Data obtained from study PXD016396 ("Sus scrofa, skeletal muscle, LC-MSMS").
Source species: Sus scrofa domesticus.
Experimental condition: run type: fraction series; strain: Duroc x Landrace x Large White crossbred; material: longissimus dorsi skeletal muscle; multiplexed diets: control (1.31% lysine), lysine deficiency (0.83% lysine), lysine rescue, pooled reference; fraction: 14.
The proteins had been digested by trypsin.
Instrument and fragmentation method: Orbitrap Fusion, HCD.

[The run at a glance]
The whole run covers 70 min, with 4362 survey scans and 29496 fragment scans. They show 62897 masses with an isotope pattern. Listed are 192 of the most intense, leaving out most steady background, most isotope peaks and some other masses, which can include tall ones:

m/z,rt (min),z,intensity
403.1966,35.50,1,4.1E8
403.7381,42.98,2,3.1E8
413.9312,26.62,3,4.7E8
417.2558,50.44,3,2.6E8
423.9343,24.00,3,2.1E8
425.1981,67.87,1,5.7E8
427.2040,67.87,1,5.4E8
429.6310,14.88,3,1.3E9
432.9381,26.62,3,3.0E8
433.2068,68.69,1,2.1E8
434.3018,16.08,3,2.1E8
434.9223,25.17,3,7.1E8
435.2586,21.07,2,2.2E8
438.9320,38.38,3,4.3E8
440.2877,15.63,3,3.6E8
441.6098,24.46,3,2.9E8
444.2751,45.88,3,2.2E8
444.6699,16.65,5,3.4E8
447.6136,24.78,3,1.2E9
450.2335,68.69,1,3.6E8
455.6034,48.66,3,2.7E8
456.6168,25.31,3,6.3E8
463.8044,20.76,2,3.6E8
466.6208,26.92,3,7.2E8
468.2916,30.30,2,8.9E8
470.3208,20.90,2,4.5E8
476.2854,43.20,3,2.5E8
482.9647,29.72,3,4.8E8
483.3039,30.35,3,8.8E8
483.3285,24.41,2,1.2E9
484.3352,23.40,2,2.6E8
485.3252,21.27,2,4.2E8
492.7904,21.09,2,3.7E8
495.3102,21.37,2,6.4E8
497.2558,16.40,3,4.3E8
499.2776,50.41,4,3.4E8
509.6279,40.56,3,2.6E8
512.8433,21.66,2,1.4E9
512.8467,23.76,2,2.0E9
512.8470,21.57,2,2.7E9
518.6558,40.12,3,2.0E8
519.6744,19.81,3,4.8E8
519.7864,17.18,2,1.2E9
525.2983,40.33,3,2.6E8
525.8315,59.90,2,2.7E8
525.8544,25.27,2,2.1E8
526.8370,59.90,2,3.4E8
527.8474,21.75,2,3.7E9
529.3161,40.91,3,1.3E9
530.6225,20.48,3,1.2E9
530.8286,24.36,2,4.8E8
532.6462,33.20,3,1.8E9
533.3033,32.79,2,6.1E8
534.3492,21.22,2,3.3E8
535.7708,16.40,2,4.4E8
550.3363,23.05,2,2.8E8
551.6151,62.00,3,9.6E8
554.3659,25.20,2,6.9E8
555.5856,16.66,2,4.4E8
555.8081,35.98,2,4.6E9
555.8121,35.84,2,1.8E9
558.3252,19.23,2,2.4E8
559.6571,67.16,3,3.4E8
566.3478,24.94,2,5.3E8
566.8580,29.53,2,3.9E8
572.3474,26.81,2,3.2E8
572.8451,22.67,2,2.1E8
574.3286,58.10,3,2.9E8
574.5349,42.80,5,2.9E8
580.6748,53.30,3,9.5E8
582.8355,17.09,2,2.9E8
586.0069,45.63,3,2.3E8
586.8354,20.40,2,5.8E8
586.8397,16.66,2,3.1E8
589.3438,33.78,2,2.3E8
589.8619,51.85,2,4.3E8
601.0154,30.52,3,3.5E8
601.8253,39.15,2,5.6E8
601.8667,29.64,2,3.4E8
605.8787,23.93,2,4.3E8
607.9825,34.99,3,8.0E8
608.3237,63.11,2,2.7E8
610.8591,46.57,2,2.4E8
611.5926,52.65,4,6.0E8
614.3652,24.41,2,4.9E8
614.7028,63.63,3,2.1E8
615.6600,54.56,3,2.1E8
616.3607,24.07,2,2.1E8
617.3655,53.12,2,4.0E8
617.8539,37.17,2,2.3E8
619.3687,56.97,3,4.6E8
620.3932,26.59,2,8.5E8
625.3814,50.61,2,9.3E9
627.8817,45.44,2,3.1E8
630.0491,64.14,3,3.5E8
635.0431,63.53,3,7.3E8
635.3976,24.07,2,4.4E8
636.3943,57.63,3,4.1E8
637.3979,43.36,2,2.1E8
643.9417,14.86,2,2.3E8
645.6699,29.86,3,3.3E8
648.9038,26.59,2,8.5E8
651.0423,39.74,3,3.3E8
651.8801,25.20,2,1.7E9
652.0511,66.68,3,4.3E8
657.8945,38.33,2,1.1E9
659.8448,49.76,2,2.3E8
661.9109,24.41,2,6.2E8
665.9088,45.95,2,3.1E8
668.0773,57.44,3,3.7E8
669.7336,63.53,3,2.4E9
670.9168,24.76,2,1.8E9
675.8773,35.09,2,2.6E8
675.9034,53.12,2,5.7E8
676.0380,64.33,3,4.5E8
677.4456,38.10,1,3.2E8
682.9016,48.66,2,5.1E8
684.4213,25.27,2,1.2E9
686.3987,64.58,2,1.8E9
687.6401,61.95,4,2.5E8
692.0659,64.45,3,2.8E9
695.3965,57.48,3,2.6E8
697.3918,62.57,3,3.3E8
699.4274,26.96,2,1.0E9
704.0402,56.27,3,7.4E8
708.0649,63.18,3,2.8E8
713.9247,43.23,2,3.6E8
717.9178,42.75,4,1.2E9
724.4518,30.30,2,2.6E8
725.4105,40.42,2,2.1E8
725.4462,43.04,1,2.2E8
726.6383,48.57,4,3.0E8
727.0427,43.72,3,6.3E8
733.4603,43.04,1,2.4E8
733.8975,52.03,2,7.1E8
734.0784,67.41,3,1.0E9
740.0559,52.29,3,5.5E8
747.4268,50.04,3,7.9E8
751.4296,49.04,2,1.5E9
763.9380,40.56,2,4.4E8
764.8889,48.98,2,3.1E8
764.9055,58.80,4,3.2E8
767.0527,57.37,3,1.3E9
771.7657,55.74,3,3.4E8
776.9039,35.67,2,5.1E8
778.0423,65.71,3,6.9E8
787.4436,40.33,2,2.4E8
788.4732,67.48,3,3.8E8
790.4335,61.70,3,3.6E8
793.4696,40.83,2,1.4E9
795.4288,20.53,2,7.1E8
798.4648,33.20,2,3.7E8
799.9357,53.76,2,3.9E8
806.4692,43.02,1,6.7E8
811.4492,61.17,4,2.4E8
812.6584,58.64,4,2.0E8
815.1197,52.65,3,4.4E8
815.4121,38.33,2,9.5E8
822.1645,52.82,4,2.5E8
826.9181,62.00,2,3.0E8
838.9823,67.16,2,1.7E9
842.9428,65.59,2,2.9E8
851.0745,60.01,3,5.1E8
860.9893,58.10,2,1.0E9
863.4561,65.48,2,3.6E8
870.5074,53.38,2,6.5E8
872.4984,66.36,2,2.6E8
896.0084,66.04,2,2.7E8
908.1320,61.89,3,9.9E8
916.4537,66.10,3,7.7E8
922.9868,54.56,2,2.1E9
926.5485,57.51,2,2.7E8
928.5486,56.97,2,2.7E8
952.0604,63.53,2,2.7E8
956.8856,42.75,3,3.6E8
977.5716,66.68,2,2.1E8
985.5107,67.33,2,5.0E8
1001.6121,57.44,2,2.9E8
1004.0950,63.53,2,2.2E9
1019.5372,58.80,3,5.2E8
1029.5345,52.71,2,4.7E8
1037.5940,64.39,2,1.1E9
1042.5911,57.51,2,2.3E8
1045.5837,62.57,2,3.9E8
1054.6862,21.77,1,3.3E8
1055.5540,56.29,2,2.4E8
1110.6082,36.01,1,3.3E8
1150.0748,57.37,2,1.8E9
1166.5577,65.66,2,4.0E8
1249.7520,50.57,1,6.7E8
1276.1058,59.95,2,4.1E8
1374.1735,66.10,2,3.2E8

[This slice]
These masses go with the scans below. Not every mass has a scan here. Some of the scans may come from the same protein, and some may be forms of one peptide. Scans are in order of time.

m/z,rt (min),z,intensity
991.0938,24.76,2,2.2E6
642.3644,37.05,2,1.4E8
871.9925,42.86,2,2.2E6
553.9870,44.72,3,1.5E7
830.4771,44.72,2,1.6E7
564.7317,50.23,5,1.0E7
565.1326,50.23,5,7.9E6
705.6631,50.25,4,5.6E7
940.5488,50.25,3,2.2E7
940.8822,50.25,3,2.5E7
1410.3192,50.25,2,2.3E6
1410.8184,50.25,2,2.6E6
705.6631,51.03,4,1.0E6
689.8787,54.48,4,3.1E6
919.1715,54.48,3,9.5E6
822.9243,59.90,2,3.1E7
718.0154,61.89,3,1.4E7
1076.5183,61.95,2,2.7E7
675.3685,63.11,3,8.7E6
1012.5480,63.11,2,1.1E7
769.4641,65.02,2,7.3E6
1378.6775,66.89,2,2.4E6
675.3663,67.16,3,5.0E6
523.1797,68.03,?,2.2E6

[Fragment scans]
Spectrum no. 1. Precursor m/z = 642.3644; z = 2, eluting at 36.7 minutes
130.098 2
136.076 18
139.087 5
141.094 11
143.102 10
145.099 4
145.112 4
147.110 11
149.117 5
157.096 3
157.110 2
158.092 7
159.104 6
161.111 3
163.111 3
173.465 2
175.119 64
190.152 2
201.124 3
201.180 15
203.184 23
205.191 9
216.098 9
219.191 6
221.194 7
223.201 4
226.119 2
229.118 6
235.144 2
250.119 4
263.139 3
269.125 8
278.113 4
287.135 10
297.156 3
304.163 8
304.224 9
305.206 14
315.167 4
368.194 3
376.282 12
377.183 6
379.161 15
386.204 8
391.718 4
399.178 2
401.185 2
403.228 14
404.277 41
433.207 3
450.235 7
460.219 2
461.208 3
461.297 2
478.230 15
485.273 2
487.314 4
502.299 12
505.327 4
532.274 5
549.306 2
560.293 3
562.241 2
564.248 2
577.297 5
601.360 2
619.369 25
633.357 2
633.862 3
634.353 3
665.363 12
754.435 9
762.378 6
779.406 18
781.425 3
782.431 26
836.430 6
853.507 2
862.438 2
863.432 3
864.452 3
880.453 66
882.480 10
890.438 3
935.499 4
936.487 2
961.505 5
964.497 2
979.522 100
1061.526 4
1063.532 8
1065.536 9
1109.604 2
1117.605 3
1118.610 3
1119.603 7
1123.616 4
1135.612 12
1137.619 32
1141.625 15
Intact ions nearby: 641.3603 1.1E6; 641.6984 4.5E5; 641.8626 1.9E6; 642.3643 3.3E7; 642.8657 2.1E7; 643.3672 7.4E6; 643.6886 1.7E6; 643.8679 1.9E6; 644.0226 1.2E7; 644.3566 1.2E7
Annotation:
ion	m/z
y1	175.12
y2	304.16
y3	403.23
y4	502.30
y5	665.36
y6	779.41
y7	880.45
b1	404.28
b2	505.33
b3	619.37
b4	782.43
b7	1109.60
y1-NH3	158.09
y2-NH3	287.14
y3-NH3	386.20
y4-NH3	485.27
y6-NH3	762.38
y7-H2O	862.44
y7-NH3	863.43
b2-H2O	487.31
b3-H2O	601.36
a1	376.28
a4	754.44
precursor-H2O^2	633.36
precursor-NH3^2	633.86
int(VE-CO)	201.12
int(TN)	216.10
int(VE)	229.12
int(YV-CO)	235.14
int(NY-CO)	250.12
int(YV)	263.14
int(NY)	278.11
int(NYV)	377.18
int(TNY)	379.16
int(TNYV)	478.23
immonium Y	136.08
Best match: [iTRAQ8plex]-VTNYVVER (0.99)

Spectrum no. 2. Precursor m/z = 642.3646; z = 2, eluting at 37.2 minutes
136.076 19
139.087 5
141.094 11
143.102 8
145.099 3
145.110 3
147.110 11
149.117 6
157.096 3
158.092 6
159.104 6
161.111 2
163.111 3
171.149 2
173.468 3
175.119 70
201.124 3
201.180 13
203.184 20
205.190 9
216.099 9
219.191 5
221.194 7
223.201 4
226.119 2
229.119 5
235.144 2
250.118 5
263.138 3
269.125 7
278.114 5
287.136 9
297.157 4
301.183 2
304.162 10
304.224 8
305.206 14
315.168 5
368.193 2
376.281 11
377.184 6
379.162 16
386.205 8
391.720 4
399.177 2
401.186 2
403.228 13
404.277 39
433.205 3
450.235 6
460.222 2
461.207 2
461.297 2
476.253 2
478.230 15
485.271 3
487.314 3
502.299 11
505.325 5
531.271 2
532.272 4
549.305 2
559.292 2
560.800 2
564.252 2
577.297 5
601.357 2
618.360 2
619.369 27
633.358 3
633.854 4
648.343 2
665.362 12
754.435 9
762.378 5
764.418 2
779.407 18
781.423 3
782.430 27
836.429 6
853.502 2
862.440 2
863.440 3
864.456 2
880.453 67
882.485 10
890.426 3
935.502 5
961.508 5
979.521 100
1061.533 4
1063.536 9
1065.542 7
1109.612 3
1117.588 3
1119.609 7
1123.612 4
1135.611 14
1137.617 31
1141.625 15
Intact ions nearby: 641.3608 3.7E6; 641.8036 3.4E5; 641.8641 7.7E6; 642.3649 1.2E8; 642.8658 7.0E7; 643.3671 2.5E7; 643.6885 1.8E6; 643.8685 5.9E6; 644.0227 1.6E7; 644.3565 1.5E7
Same precursor as scan 1 and at about the same time. The peaks in common include scan 1's b7, y1, y2, y3, y4, y5, y6 and y7.
Annotation:
ion	m/z
y1	175.12
y2	304.16
y3	403.23
y4	502.30
y5	665.36
y6	779.41
y7	880.45
b1	404.28
b2	505.33
b3	619.37
b4	782.43
b7	1109.61
y1-NH3	158.09
y2-NH3	287.14
y3-NH3	386.21
y4-NH3	485.27
y5-NH3	648.34
y6-NH3	762.38
y7-H2O	862.44
y7-NH3	863.44
b2-H2O	487.31
b3-H2O	601.36
b4-H2O	764.42
a1	376.28
a4	754.44
precursor-H2O^2	633.36
precursor-NH3^2	633.85
int(VE-CO)	201.12
int(TN)	216.10
int(VE)	229.12
int(YV-CO)	235.14
int(NY-CO)	250.12
int(YV)	263.14
int(NY)	278.11
int(NYV)	377.18
int(TNY)	379.16
int(NYVV)	476.25
int(TNYV)	478.23
immonium Y	136.08
Best match: [iTRAQ8plex]-VTNYVVER (0.99)

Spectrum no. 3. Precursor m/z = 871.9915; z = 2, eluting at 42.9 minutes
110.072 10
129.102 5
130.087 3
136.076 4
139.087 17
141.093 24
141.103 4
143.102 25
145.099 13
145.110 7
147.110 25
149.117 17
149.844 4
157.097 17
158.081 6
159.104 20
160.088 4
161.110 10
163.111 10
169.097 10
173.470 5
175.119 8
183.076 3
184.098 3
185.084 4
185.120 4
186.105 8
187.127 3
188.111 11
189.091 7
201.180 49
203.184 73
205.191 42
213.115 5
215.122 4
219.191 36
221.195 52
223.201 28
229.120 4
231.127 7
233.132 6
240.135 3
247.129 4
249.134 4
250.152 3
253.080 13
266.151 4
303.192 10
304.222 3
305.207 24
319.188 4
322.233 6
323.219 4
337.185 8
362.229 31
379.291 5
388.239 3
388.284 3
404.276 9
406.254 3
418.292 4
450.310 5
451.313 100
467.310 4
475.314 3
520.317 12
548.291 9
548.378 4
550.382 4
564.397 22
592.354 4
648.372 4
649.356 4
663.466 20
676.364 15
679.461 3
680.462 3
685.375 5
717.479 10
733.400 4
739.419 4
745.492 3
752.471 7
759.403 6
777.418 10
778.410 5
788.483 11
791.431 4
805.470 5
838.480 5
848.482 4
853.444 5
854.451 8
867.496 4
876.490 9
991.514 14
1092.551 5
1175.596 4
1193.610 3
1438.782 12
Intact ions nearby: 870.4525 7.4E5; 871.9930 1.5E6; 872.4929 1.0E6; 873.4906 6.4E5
Annotation:
ion	m/z
y1	451.31
y2	550.38
y4	752.47
y5	867.50
b1	362.23
b3	676.36
b4	777.42
b5	876.49
b6	991.51
b7	1092.55
b8	1193.61
b4-H2O	759.40
b8-H2O	1175.60
a2	520.32
a3	648.37
a5	848.48
tag ion	305.21
Best match: [iTRAQ8plex]-GWQTVDTTVK[iTRAQ8plex] (0.99)

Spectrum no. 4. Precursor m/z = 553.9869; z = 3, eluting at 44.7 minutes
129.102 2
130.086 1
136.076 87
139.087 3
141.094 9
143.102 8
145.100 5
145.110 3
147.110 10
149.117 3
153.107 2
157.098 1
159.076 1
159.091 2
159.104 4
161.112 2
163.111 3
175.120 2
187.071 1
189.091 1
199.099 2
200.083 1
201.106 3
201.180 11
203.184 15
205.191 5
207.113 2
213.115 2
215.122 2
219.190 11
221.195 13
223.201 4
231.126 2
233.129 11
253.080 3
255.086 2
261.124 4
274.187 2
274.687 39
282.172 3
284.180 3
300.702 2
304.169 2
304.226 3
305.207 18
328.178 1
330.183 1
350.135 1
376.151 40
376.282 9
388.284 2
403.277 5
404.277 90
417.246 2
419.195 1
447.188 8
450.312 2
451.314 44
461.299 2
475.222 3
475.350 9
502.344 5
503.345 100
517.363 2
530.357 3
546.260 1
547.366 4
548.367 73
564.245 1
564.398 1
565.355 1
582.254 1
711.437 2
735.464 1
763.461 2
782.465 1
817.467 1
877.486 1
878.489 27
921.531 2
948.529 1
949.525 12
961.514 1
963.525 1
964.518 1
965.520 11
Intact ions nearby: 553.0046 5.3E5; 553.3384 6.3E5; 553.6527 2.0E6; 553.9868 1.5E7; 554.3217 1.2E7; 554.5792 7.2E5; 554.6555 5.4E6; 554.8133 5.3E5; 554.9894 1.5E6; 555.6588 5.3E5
Annotation:
ion	m/z
y1	451.31
y2	548.37
y2^2	274.69
y3	711.44
y4	782.47
b1	404.28
b2	503.35
b4	763.46
b5	878.49
b6	949.53
y2-H2O	530.36
a1	376.28
a2	475.35
a4	735.46
a6	921.53
int(DA-CO)	159.08
int(DA)	187.07
int(PY)	261.12
int(YDA)	350.14
immonium Y	136.08
Best match: [iTRAQ8plex]-VVPYDAYPK[iTRAQ8plex] (0.99)

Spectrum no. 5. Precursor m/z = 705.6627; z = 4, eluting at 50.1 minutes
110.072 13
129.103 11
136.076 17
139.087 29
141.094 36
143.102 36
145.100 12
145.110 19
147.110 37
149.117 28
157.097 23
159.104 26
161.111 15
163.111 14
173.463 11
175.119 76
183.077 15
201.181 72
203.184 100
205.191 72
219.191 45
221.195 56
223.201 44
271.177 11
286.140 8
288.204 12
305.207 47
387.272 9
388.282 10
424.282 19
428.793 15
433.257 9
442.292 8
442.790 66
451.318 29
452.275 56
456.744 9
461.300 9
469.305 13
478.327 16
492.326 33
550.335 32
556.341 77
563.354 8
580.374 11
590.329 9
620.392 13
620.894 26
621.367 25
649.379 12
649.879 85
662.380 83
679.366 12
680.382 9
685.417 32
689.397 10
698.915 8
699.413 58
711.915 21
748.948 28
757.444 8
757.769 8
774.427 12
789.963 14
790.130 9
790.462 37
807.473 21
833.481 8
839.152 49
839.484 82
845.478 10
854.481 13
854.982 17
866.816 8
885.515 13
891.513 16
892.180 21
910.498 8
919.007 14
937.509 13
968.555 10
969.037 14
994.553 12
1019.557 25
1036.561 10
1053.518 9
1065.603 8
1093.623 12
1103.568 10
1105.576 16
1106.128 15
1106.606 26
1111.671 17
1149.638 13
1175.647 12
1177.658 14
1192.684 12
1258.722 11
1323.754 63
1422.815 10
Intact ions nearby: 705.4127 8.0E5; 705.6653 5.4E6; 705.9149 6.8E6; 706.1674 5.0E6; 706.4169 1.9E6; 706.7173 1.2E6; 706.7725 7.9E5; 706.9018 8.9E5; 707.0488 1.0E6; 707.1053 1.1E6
Annotation:
ion	m/z
y1	175.12
y2	288.20
y3	387.27
y4	550.34
y5	679.37
y6	1111.67
y6^2	556.34
y8	1323.75
y8^2	662.38
y9	1422.82
y9^2	711.92
y11^2	789.96
y12^2	854.48
y13^2	919.01
y14^2	968.56
y15^3	790.13
b1	452.28
b2^2	442.79
b3^2	492.33
b5^2	621.37
b6^2	649.88
b7^2	699.41
b8^2	748.95
b10^2	854.98
b12^3	757.44
y2-NH3	271.18
y12-H2O^2	845.48
y13-NH3^2	910.50
a1	424.28
int(EGV)	286.14
int(PDK[iTRAQ8plex]E)	774.43
int(K[iTRAQ8plex]VEE)	790.46
int(PDK[iTRAQ8plex]EYV)	1036.56
immonium Y	136.08
Best match: [iTRAQ8plex]-FK[iTRAQ8plex]VEEGVVPDK[iTRAQ8plex]EYVLR (0.99)

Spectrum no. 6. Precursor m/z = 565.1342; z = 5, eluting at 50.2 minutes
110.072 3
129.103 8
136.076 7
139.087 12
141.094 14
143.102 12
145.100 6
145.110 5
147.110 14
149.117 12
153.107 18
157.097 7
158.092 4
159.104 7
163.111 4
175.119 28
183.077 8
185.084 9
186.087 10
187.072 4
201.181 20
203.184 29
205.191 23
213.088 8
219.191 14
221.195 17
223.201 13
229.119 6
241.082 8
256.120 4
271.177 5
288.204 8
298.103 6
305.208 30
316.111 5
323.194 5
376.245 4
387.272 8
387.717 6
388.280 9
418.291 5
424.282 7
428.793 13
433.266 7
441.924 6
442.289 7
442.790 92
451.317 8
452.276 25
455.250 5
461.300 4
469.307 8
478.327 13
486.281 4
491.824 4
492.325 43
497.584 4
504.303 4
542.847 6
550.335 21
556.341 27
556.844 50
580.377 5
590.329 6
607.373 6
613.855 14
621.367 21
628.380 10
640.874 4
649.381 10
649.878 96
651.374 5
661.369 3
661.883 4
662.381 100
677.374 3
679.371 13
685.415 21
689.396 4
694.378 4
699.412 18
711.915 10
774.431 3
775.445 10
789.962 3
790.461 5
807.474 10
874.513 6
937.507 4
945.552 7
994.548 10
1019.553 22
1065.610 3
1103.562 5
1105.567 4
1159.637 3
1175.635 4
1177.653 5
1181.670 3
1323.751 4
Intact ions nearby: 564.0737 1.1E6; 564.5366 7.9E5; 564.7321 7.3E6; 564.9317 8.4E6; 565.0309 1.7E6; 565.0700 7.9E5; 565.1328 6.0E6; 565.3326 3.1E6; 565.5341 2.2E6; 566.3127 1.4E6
Annotation:
ion	m/z
y1	175.12
y2	288.20
y3	387.27
y4	550.34
y5	679.37
y6^2	556.34
y7^2	613.86
y8	1323.75
y8^2	662.38
y8^3	441.92
y9^2	711.92
y11^2	789.96
b1	452.28
b2^2	442.79
b3^2	492.33
b4^2	556.84
b5^2	621.37
b6^2	649.88
b7^2	699.41
y1-NH3	158.09
y2-NH3	271.18
y5-H2O	661.37
b6-H2O^2	640.87
a1	424.28
int(GV-CO)	129.10
int(GV)	157.10
int(EG)	187.07
int(PD)	213.09
int(VE)	229.12
int(EEG-H2O)	298.10
int(EEG)	316.11
int(DK[iTRAQ8plex]E)	677.37
int(PDK[iTRAQ8plex]E)	774.43
int(K[iTRAQ8plex]VEE)	790.46
immonium Y	136.08
Best match: [iTRAQ8plex]-FK[iTRAQ8plex]VEEGVVPDK[iTRAQ8plex]EYVLR picked at isotope +2 (0.99)

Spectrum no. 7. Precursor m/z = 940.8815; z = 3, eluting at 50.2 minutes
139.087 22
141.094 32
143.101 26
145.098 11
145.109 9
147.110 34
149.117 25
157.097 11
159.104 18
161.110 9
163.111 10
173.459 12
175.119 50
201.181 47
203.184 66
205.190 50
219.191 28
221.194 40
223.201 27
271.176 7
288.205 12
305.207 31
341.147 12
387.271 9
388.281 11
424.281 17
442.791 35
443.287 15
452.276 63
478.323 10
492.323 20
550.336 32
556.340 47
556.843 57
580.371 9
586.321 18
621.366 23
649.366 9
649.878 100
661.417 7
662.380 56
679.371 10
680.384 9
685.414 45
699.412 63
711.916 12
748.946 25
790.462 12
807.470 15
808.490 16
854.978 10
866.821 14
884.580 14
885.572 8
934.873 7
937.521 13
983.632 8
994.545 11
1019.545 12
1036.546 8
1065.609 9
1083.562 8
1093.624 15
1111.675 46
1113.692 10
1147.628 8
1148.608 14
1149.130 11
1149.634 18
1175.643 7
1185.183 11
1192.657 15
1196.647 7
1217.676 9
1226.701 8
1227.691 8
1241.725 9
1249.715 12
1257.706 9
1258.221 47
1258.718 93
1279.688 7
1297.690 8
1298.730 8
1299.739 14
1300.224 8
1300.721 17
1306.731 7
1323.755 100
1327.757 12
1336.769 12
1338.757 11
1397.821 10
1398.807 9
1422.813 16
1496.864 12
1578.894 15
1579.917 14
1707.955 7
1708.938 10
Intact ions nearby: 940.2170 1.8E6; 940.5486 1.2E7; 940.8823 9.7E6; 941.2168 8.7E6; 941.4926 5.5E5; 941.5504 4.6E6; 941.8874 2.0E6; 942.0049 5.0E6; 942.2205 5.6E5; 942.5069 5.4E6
Annotation:
ion	m/z
y1	175.12
y2	288.21
y3	387.27
y4	550.34
y5	679.37
y6	1111.68
y6^2	556.34
y7	1226.70
y8	1323.76
y8^2	662.38
y9	1422.81
y9^2	711.92
y11	1578.89
y12	1707.96
b1	452.28
b2	884.58
b2^2	442.79
b3	983.63
b3^2	492.32
b4^2	556.84
b5	1241.73
b5^2	621.37
b6	1298.73
b6^2	649.88
b7	1397.82
b7^2	699.41
b8	1496.86
b8^2	748.95
b10	1708.94
b10^2	854.98
y2-NH3	271.18
y8-NH3	1306.73
b14-H2O^2	1257.71
b14-NH3^2	1258.22
a1	424.28
precursor-NH3^3	934.87
int(GV)	157.10
int(K[iTRAQ8plex]VE)	661.42
int(K[iTRAQ8plex]VEE)	790.46
b14-NH3^2 13C	1258.72
b6 13C	1299.74
Best match: [iTRAQ8plex]-FK[iTRAQ8plex]VEEGVVPDK[iTRAQ8plex]EYVLR picked at isotope +1 (0.99)

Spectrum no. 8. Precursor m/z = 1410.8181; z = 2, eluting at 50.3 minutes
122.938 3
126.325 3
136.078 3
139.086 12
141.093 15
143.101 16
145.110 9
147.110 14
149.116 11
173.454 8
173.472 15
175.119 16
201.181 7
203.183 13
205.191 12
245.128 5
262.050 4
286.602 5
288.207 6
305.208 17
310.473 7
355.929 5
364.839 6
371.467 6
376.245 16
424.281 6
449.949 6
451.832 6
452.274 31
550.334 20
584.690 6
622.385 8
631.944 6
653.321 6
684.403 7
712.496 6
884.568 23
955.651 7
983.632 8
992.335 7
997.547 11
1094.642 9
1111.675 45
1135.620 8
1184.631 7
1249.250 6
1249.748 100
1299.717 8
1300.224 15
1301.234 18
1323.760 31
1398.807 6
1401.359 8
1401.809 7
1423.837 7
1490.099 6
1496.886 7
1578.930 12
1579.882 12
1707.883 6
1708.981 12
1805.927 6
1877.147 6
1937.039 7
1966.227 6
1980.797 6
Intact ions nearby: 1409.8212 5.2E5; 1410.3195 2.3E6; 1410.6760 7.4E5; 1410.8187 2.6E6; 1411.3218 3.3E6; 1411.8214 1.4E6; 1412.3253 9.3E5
Annotation:
ion	m/z
y1	175.12
y2	288.21
y4	550.33
y6	1111.68
y8	1323.76
y11	1578.93
b1	452.27
b2	884.57
b3	983.63
b8	1496.89
b10	1708.98
y6-NH3	1094.64
a1	424.28
a3	955.65
precursor-NH3^2	1401.81
immonium Y	136.08
Best match: [iTRAQ8plex]-FK[iTRAQ8plex]VEEGVVPDK[iTRAQ8plex]EYVLR picked at isotope +1 (0.99)

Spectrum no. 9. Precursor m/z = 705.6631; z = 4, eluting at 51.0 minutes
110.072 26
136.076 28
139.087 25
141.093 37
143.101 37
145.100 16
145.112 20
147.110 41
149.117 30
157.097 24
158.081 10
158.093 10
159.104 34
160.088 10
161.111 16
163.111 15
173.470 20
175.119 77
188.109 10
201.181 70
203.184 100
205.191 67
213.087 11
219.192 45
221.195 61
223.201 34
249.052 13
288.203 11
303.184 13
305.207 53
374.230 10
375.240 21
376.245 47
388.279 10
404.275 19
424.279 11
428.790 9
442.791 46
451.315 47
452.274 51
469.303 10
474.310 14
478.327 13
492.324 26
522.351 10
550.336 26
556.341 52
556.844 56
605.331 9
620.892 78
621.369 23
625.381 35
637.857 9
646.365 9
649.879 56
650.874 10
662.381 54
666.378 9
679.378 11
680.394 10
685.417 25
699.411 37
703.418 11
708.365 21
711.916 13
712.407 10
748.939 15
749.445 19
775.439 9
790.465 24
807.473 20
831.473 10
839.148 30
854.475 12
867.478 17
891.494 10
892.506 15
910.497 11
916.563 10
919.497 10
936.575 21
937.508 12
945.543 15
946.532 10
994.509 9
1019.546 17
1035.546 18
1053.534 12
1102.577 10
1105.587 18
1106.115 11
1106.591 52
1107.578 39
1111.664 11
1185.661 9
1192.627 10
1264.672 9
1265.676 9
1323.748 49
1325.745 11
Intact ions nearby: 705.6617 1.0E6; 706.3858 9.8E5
The same precursor as scan 5. The peaks in common include that scan's y4, y5, y6, y6^2, y8, y8^2, y9^2 and y12^2.
Annotation:
ion	m/z
y1	175.12
y2	288.20
y4	550.34
y5	679.38
y6	1111.66
y6^2	556.34
y8	1323.75
y8^2	662.38
y9^2	711.92
y12^2	854.48
b1	452.27
b2^2	442.79
b3^2	492.32
b4^2	556.84
b5^2	621.37
b6^2	649.88
b7^2	699.41
b8^2	748.94
y1-NH3	158.09
y7-NH3^2	605.33
y13-NH3^2	910.50
a1	424.28
immonium Y	136.08
b8^2 13C	749.45
Best match: [iTRAQ8plex]-FK[iTRAQ8plex]VEEGVVPDK[iTRAQ8plex]EYVLR (0.99)

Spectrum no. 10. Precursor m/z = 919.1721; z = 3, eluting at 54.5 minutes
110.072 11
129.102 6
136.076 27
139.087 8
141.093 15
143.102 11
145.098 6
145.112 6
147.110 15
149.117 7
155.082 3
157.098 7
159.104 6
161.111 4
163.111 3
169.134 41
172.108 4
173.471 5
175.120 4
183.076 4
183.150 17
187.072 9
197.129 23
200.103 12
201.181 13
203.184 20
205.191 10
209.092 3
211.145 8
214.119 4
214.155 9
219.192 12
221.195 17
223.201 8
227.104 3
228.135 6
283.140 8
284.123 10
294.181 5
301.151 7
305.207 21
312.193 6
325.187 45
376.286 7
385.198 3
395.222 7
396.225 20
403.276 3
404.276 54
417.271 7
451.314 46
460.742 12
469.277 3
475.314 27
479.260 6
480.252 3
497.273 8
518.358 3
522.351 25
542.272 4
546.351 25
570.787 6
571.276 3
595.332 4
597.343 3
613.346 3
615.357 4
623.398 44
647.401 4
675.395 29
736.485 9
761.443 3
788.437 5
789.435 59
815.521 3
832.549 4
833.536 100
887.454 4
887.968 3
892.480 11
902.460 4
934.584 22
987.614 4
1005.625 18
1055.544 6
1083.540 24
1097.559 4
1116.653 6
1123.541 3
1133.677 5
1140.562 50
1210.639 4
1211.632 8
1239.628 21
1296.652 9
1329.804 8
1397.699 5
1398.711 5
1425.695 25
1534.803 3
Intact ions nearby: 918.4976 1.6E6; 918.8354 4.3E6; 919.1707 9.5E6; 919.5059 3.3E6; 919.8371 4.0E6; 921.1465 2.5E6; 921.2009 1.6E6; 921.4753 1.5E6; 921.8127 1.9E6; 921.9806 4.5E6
Annotation:
ion	m/z
y1	451.31
y2	522.35
y3	623.40
y4	736.49
y5	833.54
y5^2	417.27
y6	934.58
y7	1005.63
y8	1133.68
y10	1329.80
b1	404.28
b2	475.31
b3	546.35
b4	675.40
b5	789.44
b7	1083.54
b8	1140.56
b9	1239.63
b10	1296.65
b11	1425.70
y5-H2O	815.52
y7-H2O	987.61
y8-NH3	1116.65
b6-H2O	902.46
b8-NH3	1123.54
a1	376.29
a3	518.36
a4	647.40
a5	761.44
a7	1055.54
a9	1211.63
a11	1397.70
int(GV-CO)	129.10
int(GV)	157.10
int(PV-CO)	169.13
int(QA-CO)	172.11
int(PI-CO)	183.15
int(GE)	187.07
int(PV)	197.13
int(QA)	200.10
int(EP-H2O)	209.09
int(PI)	211.15
int(GVG)	214.12
int(EP)	227.10
int(VQ)	228.14
int(QAT-H2O)	283.14
int(GEP)	284.12
int(TPI-H2O)	294.18
int(QAT)	301.15
int(TPI)	312.19
int(PVQ)	325.19
int(PVQA)	396.23
immonium Y	136.08
a11 13C	1398.71
Best match: [iTRAQ8plex]-VAAENMYGVGEPVQATPITAK[iTRAQ8plex] picked at isotope +1 (0.99)

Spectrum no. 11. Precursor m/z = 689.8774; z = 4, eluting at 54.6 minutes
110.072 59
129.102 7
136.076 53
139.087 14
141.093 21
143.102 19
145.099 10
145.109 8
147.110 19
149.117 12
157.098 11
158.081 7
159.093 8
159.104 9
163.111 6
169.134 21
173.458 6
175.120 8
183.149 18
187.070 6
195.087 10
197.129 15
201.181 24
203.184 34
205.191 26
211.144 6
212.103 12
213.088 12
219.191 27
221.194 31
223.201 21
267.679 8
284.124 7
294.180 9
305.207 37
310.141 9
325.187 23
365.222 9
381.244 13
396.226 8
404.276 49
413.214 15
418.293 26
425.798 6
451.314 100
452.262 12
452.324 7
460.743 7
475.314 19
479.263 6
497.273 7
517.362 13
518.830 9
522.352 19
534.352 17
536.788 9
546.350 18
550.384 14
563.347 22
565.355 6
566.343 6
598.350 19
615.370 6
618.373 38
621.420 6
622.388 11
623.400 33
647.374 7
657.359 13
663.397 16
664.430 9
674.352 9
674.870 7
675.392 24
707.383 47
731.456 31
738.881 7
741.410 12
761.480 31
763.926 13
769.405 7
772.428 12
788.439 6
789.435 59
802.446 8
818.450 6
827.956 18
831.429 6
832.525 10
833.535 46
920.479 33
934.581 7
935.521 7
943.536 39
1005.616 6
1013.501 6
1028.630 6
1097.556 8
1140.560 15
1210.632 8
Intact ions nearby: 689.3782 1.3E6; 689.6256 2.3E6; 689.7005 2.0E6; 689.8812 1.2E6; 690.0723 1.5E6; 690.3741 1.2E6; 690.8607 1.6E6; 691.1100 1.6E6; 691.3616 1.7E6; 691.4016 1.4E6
Annotation:
ion	m/z
y1	451.31
y2	522.35
y3	623.40
y5	833.54
y6	934.58
y7	1005.62
b1	404.28
b2	475.31
b3	546.35
b4	675.39
b5	789.44
b6	920.48
b8	1140.56
y14-NH3^2	827.96
int(GEP)	284.12
int(PVQ)	325.19
immonium Y	136.08
Best match: [iTRAQ8plex]-VAAENMYGVGEPVQATPITAK[iTRAQ8plex] picked at isotope +2 (0.98)

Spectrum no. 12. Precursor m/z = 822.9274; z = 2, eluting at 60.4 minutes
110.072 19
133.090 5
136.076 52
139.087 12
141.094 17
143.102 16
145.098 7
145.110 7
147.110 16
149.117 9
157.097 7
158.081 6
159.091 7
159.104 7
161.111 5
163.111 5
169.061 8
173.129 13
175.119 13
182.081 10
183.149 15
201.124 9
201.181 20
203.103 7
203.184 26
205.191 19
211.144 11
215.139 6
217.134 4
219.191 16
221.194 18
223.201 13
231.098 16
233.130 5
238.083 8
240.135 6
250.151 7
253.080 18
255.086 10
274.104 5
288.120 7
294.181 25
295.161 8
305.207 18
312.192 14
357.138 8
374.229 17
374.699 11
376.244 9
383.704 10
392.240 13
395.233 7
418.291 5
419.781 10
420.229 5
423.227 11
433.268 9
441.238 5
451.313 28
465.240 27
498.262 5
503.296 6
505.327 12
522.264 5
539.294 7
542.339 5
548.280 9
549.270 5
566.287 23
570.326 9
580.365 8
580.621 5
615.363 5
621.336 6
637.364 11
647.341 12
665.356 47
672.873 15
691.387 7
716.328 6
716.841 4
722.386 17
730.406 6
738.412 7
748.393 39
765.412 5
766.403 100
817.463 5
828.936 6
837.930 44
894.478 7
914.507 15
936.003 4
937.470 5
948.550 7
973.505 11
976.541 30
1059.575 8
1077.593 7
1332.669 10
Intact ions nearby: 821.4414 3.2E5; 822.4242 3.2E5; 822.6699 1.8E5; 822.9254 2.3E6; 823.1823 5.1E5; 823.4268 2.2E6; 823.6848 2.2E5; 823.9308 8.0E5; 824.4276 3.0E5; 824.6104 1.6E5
Annotation:
ion	m/z
y1	182.08
y2	295.16
b1	465.24
b2	566.29
b3	665.36
b4	766.40
b6	976.54
b7	1077.59
b2-H2O	548.28
b3-H2O	647.34
b4-H2O	748.39
b7-H2O	1059.58
b10-H2O	1332.67
a3	637.36
a4	738.41
a6	948.55
int(EGS)	274.10
int(TEG)	288.12
int(TPL-H2O)	294.18
int(TPL)	312.19
immonium Y	136.08
Best match: [iTRAQ8plex]-C[Carbamidomethyl]TVTPLTEGSLY (0.99)

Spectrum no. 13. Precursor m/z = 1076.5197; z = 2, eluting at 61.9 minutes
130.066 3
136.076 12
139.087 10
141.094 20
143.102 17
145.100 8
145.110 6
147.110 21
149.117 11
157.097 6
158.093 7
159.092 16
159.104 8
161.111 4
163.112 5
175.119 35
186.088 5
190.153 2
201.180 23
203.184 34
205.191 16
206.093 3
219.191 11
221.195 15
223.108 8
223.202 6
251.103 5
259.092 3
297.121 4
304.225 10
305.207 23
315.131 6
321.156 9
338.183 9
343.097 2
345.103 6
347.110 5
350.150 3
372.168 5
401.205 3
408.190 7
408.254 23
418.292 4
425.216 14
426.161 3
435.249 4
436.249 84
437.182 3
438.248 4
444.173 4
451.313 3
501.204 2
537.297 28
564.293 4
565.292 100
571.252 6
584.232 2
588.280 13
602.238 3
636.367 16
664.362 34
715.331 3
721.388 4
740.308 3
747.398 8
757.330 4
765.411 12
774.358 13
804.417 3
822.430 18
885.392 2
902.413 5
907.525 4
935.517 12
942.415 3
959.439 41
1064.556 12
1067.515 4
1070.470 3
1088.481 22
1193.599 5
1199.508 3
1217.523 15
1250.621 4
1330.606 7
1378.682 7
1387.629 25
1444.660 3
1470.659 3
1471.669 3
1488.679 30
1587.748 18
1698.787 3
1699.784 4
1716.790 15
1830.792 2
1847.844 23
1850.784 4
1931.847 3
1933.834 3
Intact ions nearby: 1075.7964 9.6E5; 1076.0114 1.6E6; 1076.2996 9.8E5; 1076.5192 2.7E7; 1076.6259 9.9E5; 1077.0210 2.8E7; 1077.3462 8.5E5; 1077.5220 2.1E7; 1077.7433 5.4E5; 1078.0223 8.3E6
Annotation:
ion	m/z
y1	175.12
y2	338.18
y3	425.22
y4	588.28
y5	774.36
y6	902.41
y7	959.44
y8	1088.48
y9	1217.52
y10	1330.61
y11	1387.63
y12	1488.68
y13	1587.75
y14	1716.79
b1	436.25
b2	565.29
b3	664.36
b4	765.41
b5	822.43
b6	935.52
b7	1064.56
b8	1193.60
b9	1250.62
b10	1378.68
y1-NH3	158.09
y2-NH3	321.16
y3-NH3	408.19
y4-NH3	571.25
y5-NH3	757.33
y6-NH3	885.39
y7-NH3	942.42
y8-H2O	1070.47
y9-H2O	1199.51
y12-H2O	1470.66
y14-H2O	1698.79
b4-H2O	747.40
b5-H2O	804.42
a1	408.25
a2	537.30
a3	636.37
a6	907.53
precursor-H2O^2	1067.52
int(GQ)	186.09
int(YS-CO)	223.11
int(YS)	251.10
int(EE)	259.09
int(EGQ-H2O)	297.12
int(EGQ)	315.13
int(WY)	350.15
int(GQW)	372.17
int(TGLE)	401.21
int(WYS)	437.18
int(EEGQ)	444.17
immonium Y	136.08
immonium W	159.09
y12-H2O 13C	1471.67
y14-H2O 13C	1699.78
Best match: [iTRAQ8plex]-MEVTGLEEGQWYSYR (0.99)

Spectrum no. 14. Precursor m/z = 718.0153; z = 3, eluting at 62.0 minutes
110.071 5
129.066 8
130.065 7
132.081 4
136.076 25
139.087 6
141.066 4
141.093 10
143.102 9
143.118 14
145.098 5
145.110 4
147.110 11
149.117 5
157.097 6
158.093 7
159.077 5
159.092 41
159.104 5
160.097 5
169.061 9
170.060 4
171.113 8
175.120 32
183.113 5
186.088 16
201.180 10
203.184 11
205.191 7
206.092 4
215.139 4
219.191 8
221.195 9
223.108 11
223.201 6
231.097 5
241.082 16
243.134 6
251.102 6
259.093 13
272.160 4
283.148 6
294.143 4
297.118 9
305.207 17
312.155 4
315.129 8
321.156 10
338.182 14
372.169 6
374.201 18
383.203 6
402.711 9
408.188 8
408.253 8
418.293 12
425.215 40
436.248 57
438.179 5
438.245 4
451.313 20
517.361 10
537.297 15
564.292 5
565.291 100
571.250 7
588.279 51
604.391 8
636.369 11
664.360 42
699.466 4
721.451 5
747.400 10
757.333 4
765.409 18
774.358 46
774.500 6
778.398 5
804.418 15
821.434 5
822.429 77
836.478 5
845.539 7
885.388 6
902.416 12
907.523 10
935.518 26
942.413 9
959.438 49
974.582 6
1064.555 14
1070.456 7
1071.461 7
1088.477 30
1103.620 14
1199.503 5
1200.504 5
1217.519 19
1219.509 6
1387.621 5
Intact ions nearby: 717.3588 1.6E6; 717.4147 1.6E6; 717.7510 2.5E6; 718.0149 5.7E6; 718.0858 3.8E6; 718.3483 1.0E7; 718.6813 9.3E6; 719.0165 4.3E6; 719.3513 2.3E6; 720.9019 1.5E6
The same neutral mass as scan 13, at another charge and at about the same time. Shared peaks include that scan's y3, y4, y5, y6, y7, y8, y9 and y11.
Annotation:
ion	m/z
y1	175.12
y2	338.18
y3	425.22
y4	588.28
y5	774.36
y6	902.42
y7	959.44
y8	1088.48
y9	1217.52
y11	1387.62
b1	436.25
b2	565.29
b3	664.36
b4	765.41
b5	822.43
b6	935.52
b7	1064.56
y1-NH3	158.09
y2-NH3	321.16
y3-NH3	408.19
y4-NH3	571.25
y5-NH3	757.33
y6-NH3	885.39
y7-NH3	942.41
y8-H2O	1070.46
y8-NH3	1071.46
y9-H2O	1199.50
y9-NH3	1200.50
b4-H2O	747.40
b5-H2O	804.42
a1	408.25
a2	537.30
a3	636.37
a6	907.52
int(TG-H2O)	141.07
int(GL-CO)	143.12
int(TG)	159.08
int(GL)	171.11
int(GQ)	186.09
int(LE-CO)	215.14
int(YS-CO)	223.11
int(EE-CO)	231.10
int(EE-H2O)	241.08
int(LE)	243.13
int(YS)	251.10
int(EE)	259.09
int(TGL)	272.16
int(EGQ-H2O)	297.12
int(EGQ)	315.13
int(GQW)	372.17
immonium Y	136.08
immonium W	159.09
immonium W 13C	160.10
Best match: [iTRAQ8plex]-MEVTGLEEGQWYSYR (0.99)

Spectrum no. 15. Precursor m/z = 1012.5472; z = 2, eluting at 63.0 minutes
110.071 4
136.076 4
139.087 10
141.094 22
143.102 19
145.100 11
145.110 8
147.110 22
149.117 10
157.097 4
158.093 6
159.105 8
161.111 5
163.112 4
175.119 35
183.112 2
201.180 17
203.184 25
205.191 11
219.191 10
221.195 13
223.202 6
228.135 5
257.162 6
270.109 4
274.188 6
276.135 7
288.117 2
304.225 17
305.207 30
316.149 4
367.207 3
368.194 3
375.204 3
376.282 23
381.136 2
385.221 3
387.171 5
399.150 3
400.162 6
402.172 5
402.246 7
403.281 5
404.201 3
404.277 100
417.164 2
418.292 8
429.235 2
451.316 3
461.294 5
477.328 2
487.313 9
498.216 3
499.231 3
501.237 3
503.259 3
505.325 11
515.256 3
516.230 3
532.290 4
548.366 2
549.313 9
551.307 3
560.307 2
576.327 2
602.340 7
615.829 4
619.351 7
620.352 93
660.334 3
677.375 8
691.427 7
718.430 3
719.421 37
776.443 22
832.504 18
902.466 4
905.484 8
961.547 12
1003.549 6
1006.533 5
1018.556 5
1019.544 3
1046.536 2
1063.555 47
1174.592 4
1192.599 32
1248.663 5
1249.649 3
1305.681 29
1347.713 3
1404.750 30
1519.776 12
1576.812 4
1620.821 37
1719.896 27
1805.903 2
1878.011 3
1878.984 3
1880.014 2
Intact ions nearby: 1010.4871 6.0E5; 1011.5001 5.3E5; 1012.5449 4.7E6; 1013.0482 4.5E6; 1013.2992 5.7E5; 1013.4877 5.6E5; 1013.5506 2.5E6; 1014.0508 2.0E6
Annotation:
ion	m/z
y1	175.12
y2	274.19
y3	402.25
y4	549.31
y5	677.38
y6	776.44
y7	905.48
y8	1006.53
y9	1063.56
y10	1192.60
y11	1305.68
y12	1404.75
y13	1519.78
y14	1620.82
b1	404.28
b2	505.33
b3	620.35
b4	719.42
b5	832.50
b6	961.55
b9	1248.66
b10	1347.71
y1-NH3	158.09
y2-NH3	257.16
y3-NH3	385.22
y9-NH3	1046.54
y10-H2O	1174.59
b2-H2O	487.31
b3-H2O	602.34
a1	376.28
a2	477.33
a4	691.43
precursor-H2O^2	1003.55
int(VQ)	228.14
int(EGT-H2O)	270.11
int(QF)	276.14
int(EGT)	288.12
int(TDV)	316.15
int(VQF)	375.20
int(EGTE)	417.16
int(TDVI)	429.24
int(VQFQ)	503.26
Best match: [iTRAQ8plex]-VTDVIEGTEVQFQVR (0.99)

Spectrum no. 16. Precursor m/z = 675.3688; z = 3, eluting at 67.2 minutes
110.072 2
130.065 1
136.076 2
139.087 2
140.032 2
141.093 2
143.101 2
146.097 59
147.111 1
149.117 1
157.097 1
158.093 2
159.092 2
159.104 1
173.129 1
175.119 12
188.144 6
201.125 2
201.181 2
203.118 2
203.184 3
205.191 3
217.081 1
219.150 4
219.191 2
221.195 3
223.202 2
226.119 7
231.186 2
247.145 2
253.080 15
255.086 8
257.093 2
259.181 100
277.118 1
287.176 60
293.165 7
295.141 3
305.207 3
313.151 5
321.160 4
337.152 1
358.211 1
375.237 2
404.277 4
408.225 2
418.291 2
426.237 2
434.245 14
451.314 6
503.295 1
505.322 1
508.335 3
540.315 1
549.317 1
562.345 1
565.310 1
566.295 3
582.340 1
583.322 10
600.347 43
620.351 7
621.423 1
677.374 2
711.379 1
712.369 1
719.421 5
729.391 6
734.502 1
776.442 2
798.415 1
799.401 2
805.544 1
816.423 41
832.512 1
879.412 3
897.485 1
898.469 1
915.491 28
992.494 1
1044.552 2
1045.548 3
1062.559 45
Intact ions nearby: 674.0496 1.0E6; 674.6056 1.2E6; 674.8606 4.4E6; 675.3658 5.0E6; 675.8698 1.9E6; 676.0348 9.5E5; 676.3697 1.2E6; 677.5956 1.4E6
Same neutral mass as scan 15, at another charge, but 4 min later. Shared peaks include scan 15's b2, b3, b4, b5, y1, y4, y5 and y6.
Annotation:
ion	m/z
y1	175.12
y4	549.32
y5	677.37
y6	776.44
b1	404.28
b2	505.32
b3	620.35
b4	719.42
b5	832.51
y1-NH3	158.09
y9-H2O	1045.55
Best match: [iTRAQ8plex]-VTDVIEGTEVQFQVR (0.90)

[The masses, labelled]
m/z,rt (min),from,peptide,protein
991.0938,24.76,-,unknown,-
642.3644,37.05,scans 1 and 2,[iTRAQ8plex]-VTNYVVER,Titin (A0A480SN35)
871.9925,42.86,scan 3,[iTRAQ8plex]-GWQTVDTTVK[iTRAQ8plex],Titin (A0A480SN35)
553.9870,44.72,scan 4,[iTRAQ8plex]-VVPYDAYPK[iTRAQ8plex],Titin (A0A480SN35)
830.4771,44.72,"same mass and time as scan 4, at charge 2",[iTRAQ8plex]-VVPYDAYPK[iTRAQ8plex],Titin (A0A480SN35)
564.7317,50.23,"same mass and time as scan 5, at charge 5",[iTRAQ8plex]-FK[iTRAQ8plex]VEEGVVPDK[iTRAQ8plex]EYVLR,Titin (A0A480SN35)
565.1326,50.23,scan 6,[iTRAQ8plex]-FK[iTRAQ8plex]VEEGVVPDK[iTRAQ8plex]EYVLR picked at isotope +2,Titin (A0A480SN35)
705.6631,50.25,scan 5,[iTRAQ8plex]-FK[iTRAQ8plex]VEEGVVPDK[iTRAQ8plex]EYVLR,Titin (A0A480SN35)
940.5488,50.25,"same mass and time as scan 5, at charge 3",[iTRAQ8plex]-FK[iTRAQ8plex]VEEGVVPDK[iTRAQ8plex]EYVLR,Titin (A0A480SN35)
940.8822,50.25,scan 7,[iTRAQ8plex]-FK[iTRAQ8plex]VEEGVVPDK[iTRAQ8plex]EYVLR picked at isotope +1,Titin (A0A480SN35)
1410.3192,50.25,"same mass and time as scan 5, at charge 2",[iTRAQ8plex]-FK[iTRAQ8plex]VEEGVVPDK[iTRAQ8plex]EYVLR,Titin (A0A480SN35)
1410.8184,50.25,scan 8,[iTRAQ8plex]-FK[iTRAQ8plex]VEEGVVPDK[iTRAQ8plex]EYVLR picked at isotope +1,Titin (A0A480SN35)
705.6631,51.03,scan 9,[iTRAQ8plex]-FK[iTRAQ8plex]VEEGVVPDK[iTRAQ8plex]EYVLR,Titin (A0A480SN35)
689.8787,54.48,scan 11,[iTRAQ8plex]-VAAENMYGVGEPVQATPITAK[iTRAQ8plex] picked at isotope +2,Titin (A0A480SN35)
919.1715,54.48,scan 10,[iTRAQ8plex]-VAAENMYGVGEPVQATPITAK[iTRAQ8plex] picked at isotope +1,Titin (A0A480SN35)
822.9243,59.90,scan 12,[iTRAQ8plex]-C[Carbamidomethyl]TVTPLTEGSLY,Titin (A0A480SN35)
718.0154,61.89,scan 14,[iTRAQ8plex]-MEVTGLEEGQWYSYR,Titin (A0A480SN35)
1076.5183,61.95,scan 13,[iTRAQ8plex]-MEVTGLEEGQWYSYR,Titin (A0A480SN35)
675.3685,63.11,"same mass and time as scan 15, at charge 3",[iTRAQ8plex]-VTDVIEGTEVQFQVR,Titin (A0A480SN35)
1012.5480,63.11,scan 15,[iTRAQ8plex]-VTDVIEGTEVQFQVR,Titin (A0A480SN35)
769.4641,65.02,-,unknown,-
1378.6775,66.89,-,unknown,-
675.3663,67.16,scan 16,[iTRAQ8plex]-VTDVIEGTEVQFQVR,Titin (A0A480SN35)
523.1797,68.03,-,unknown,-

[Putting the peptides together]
- Scans 1, 2, 3, 4, 5, 6, 7, 8, 9, 10, 11, 12, 13, 14, 15 and 16: 8 peptides of Titin (A0A480SN35). These scans cover residues 7795-7803, 8421-8435, 8590-8597, 8632-8652, 8904-8913, 8917-8928, 9020-9034 and 9119-9134 of its 28113 residues.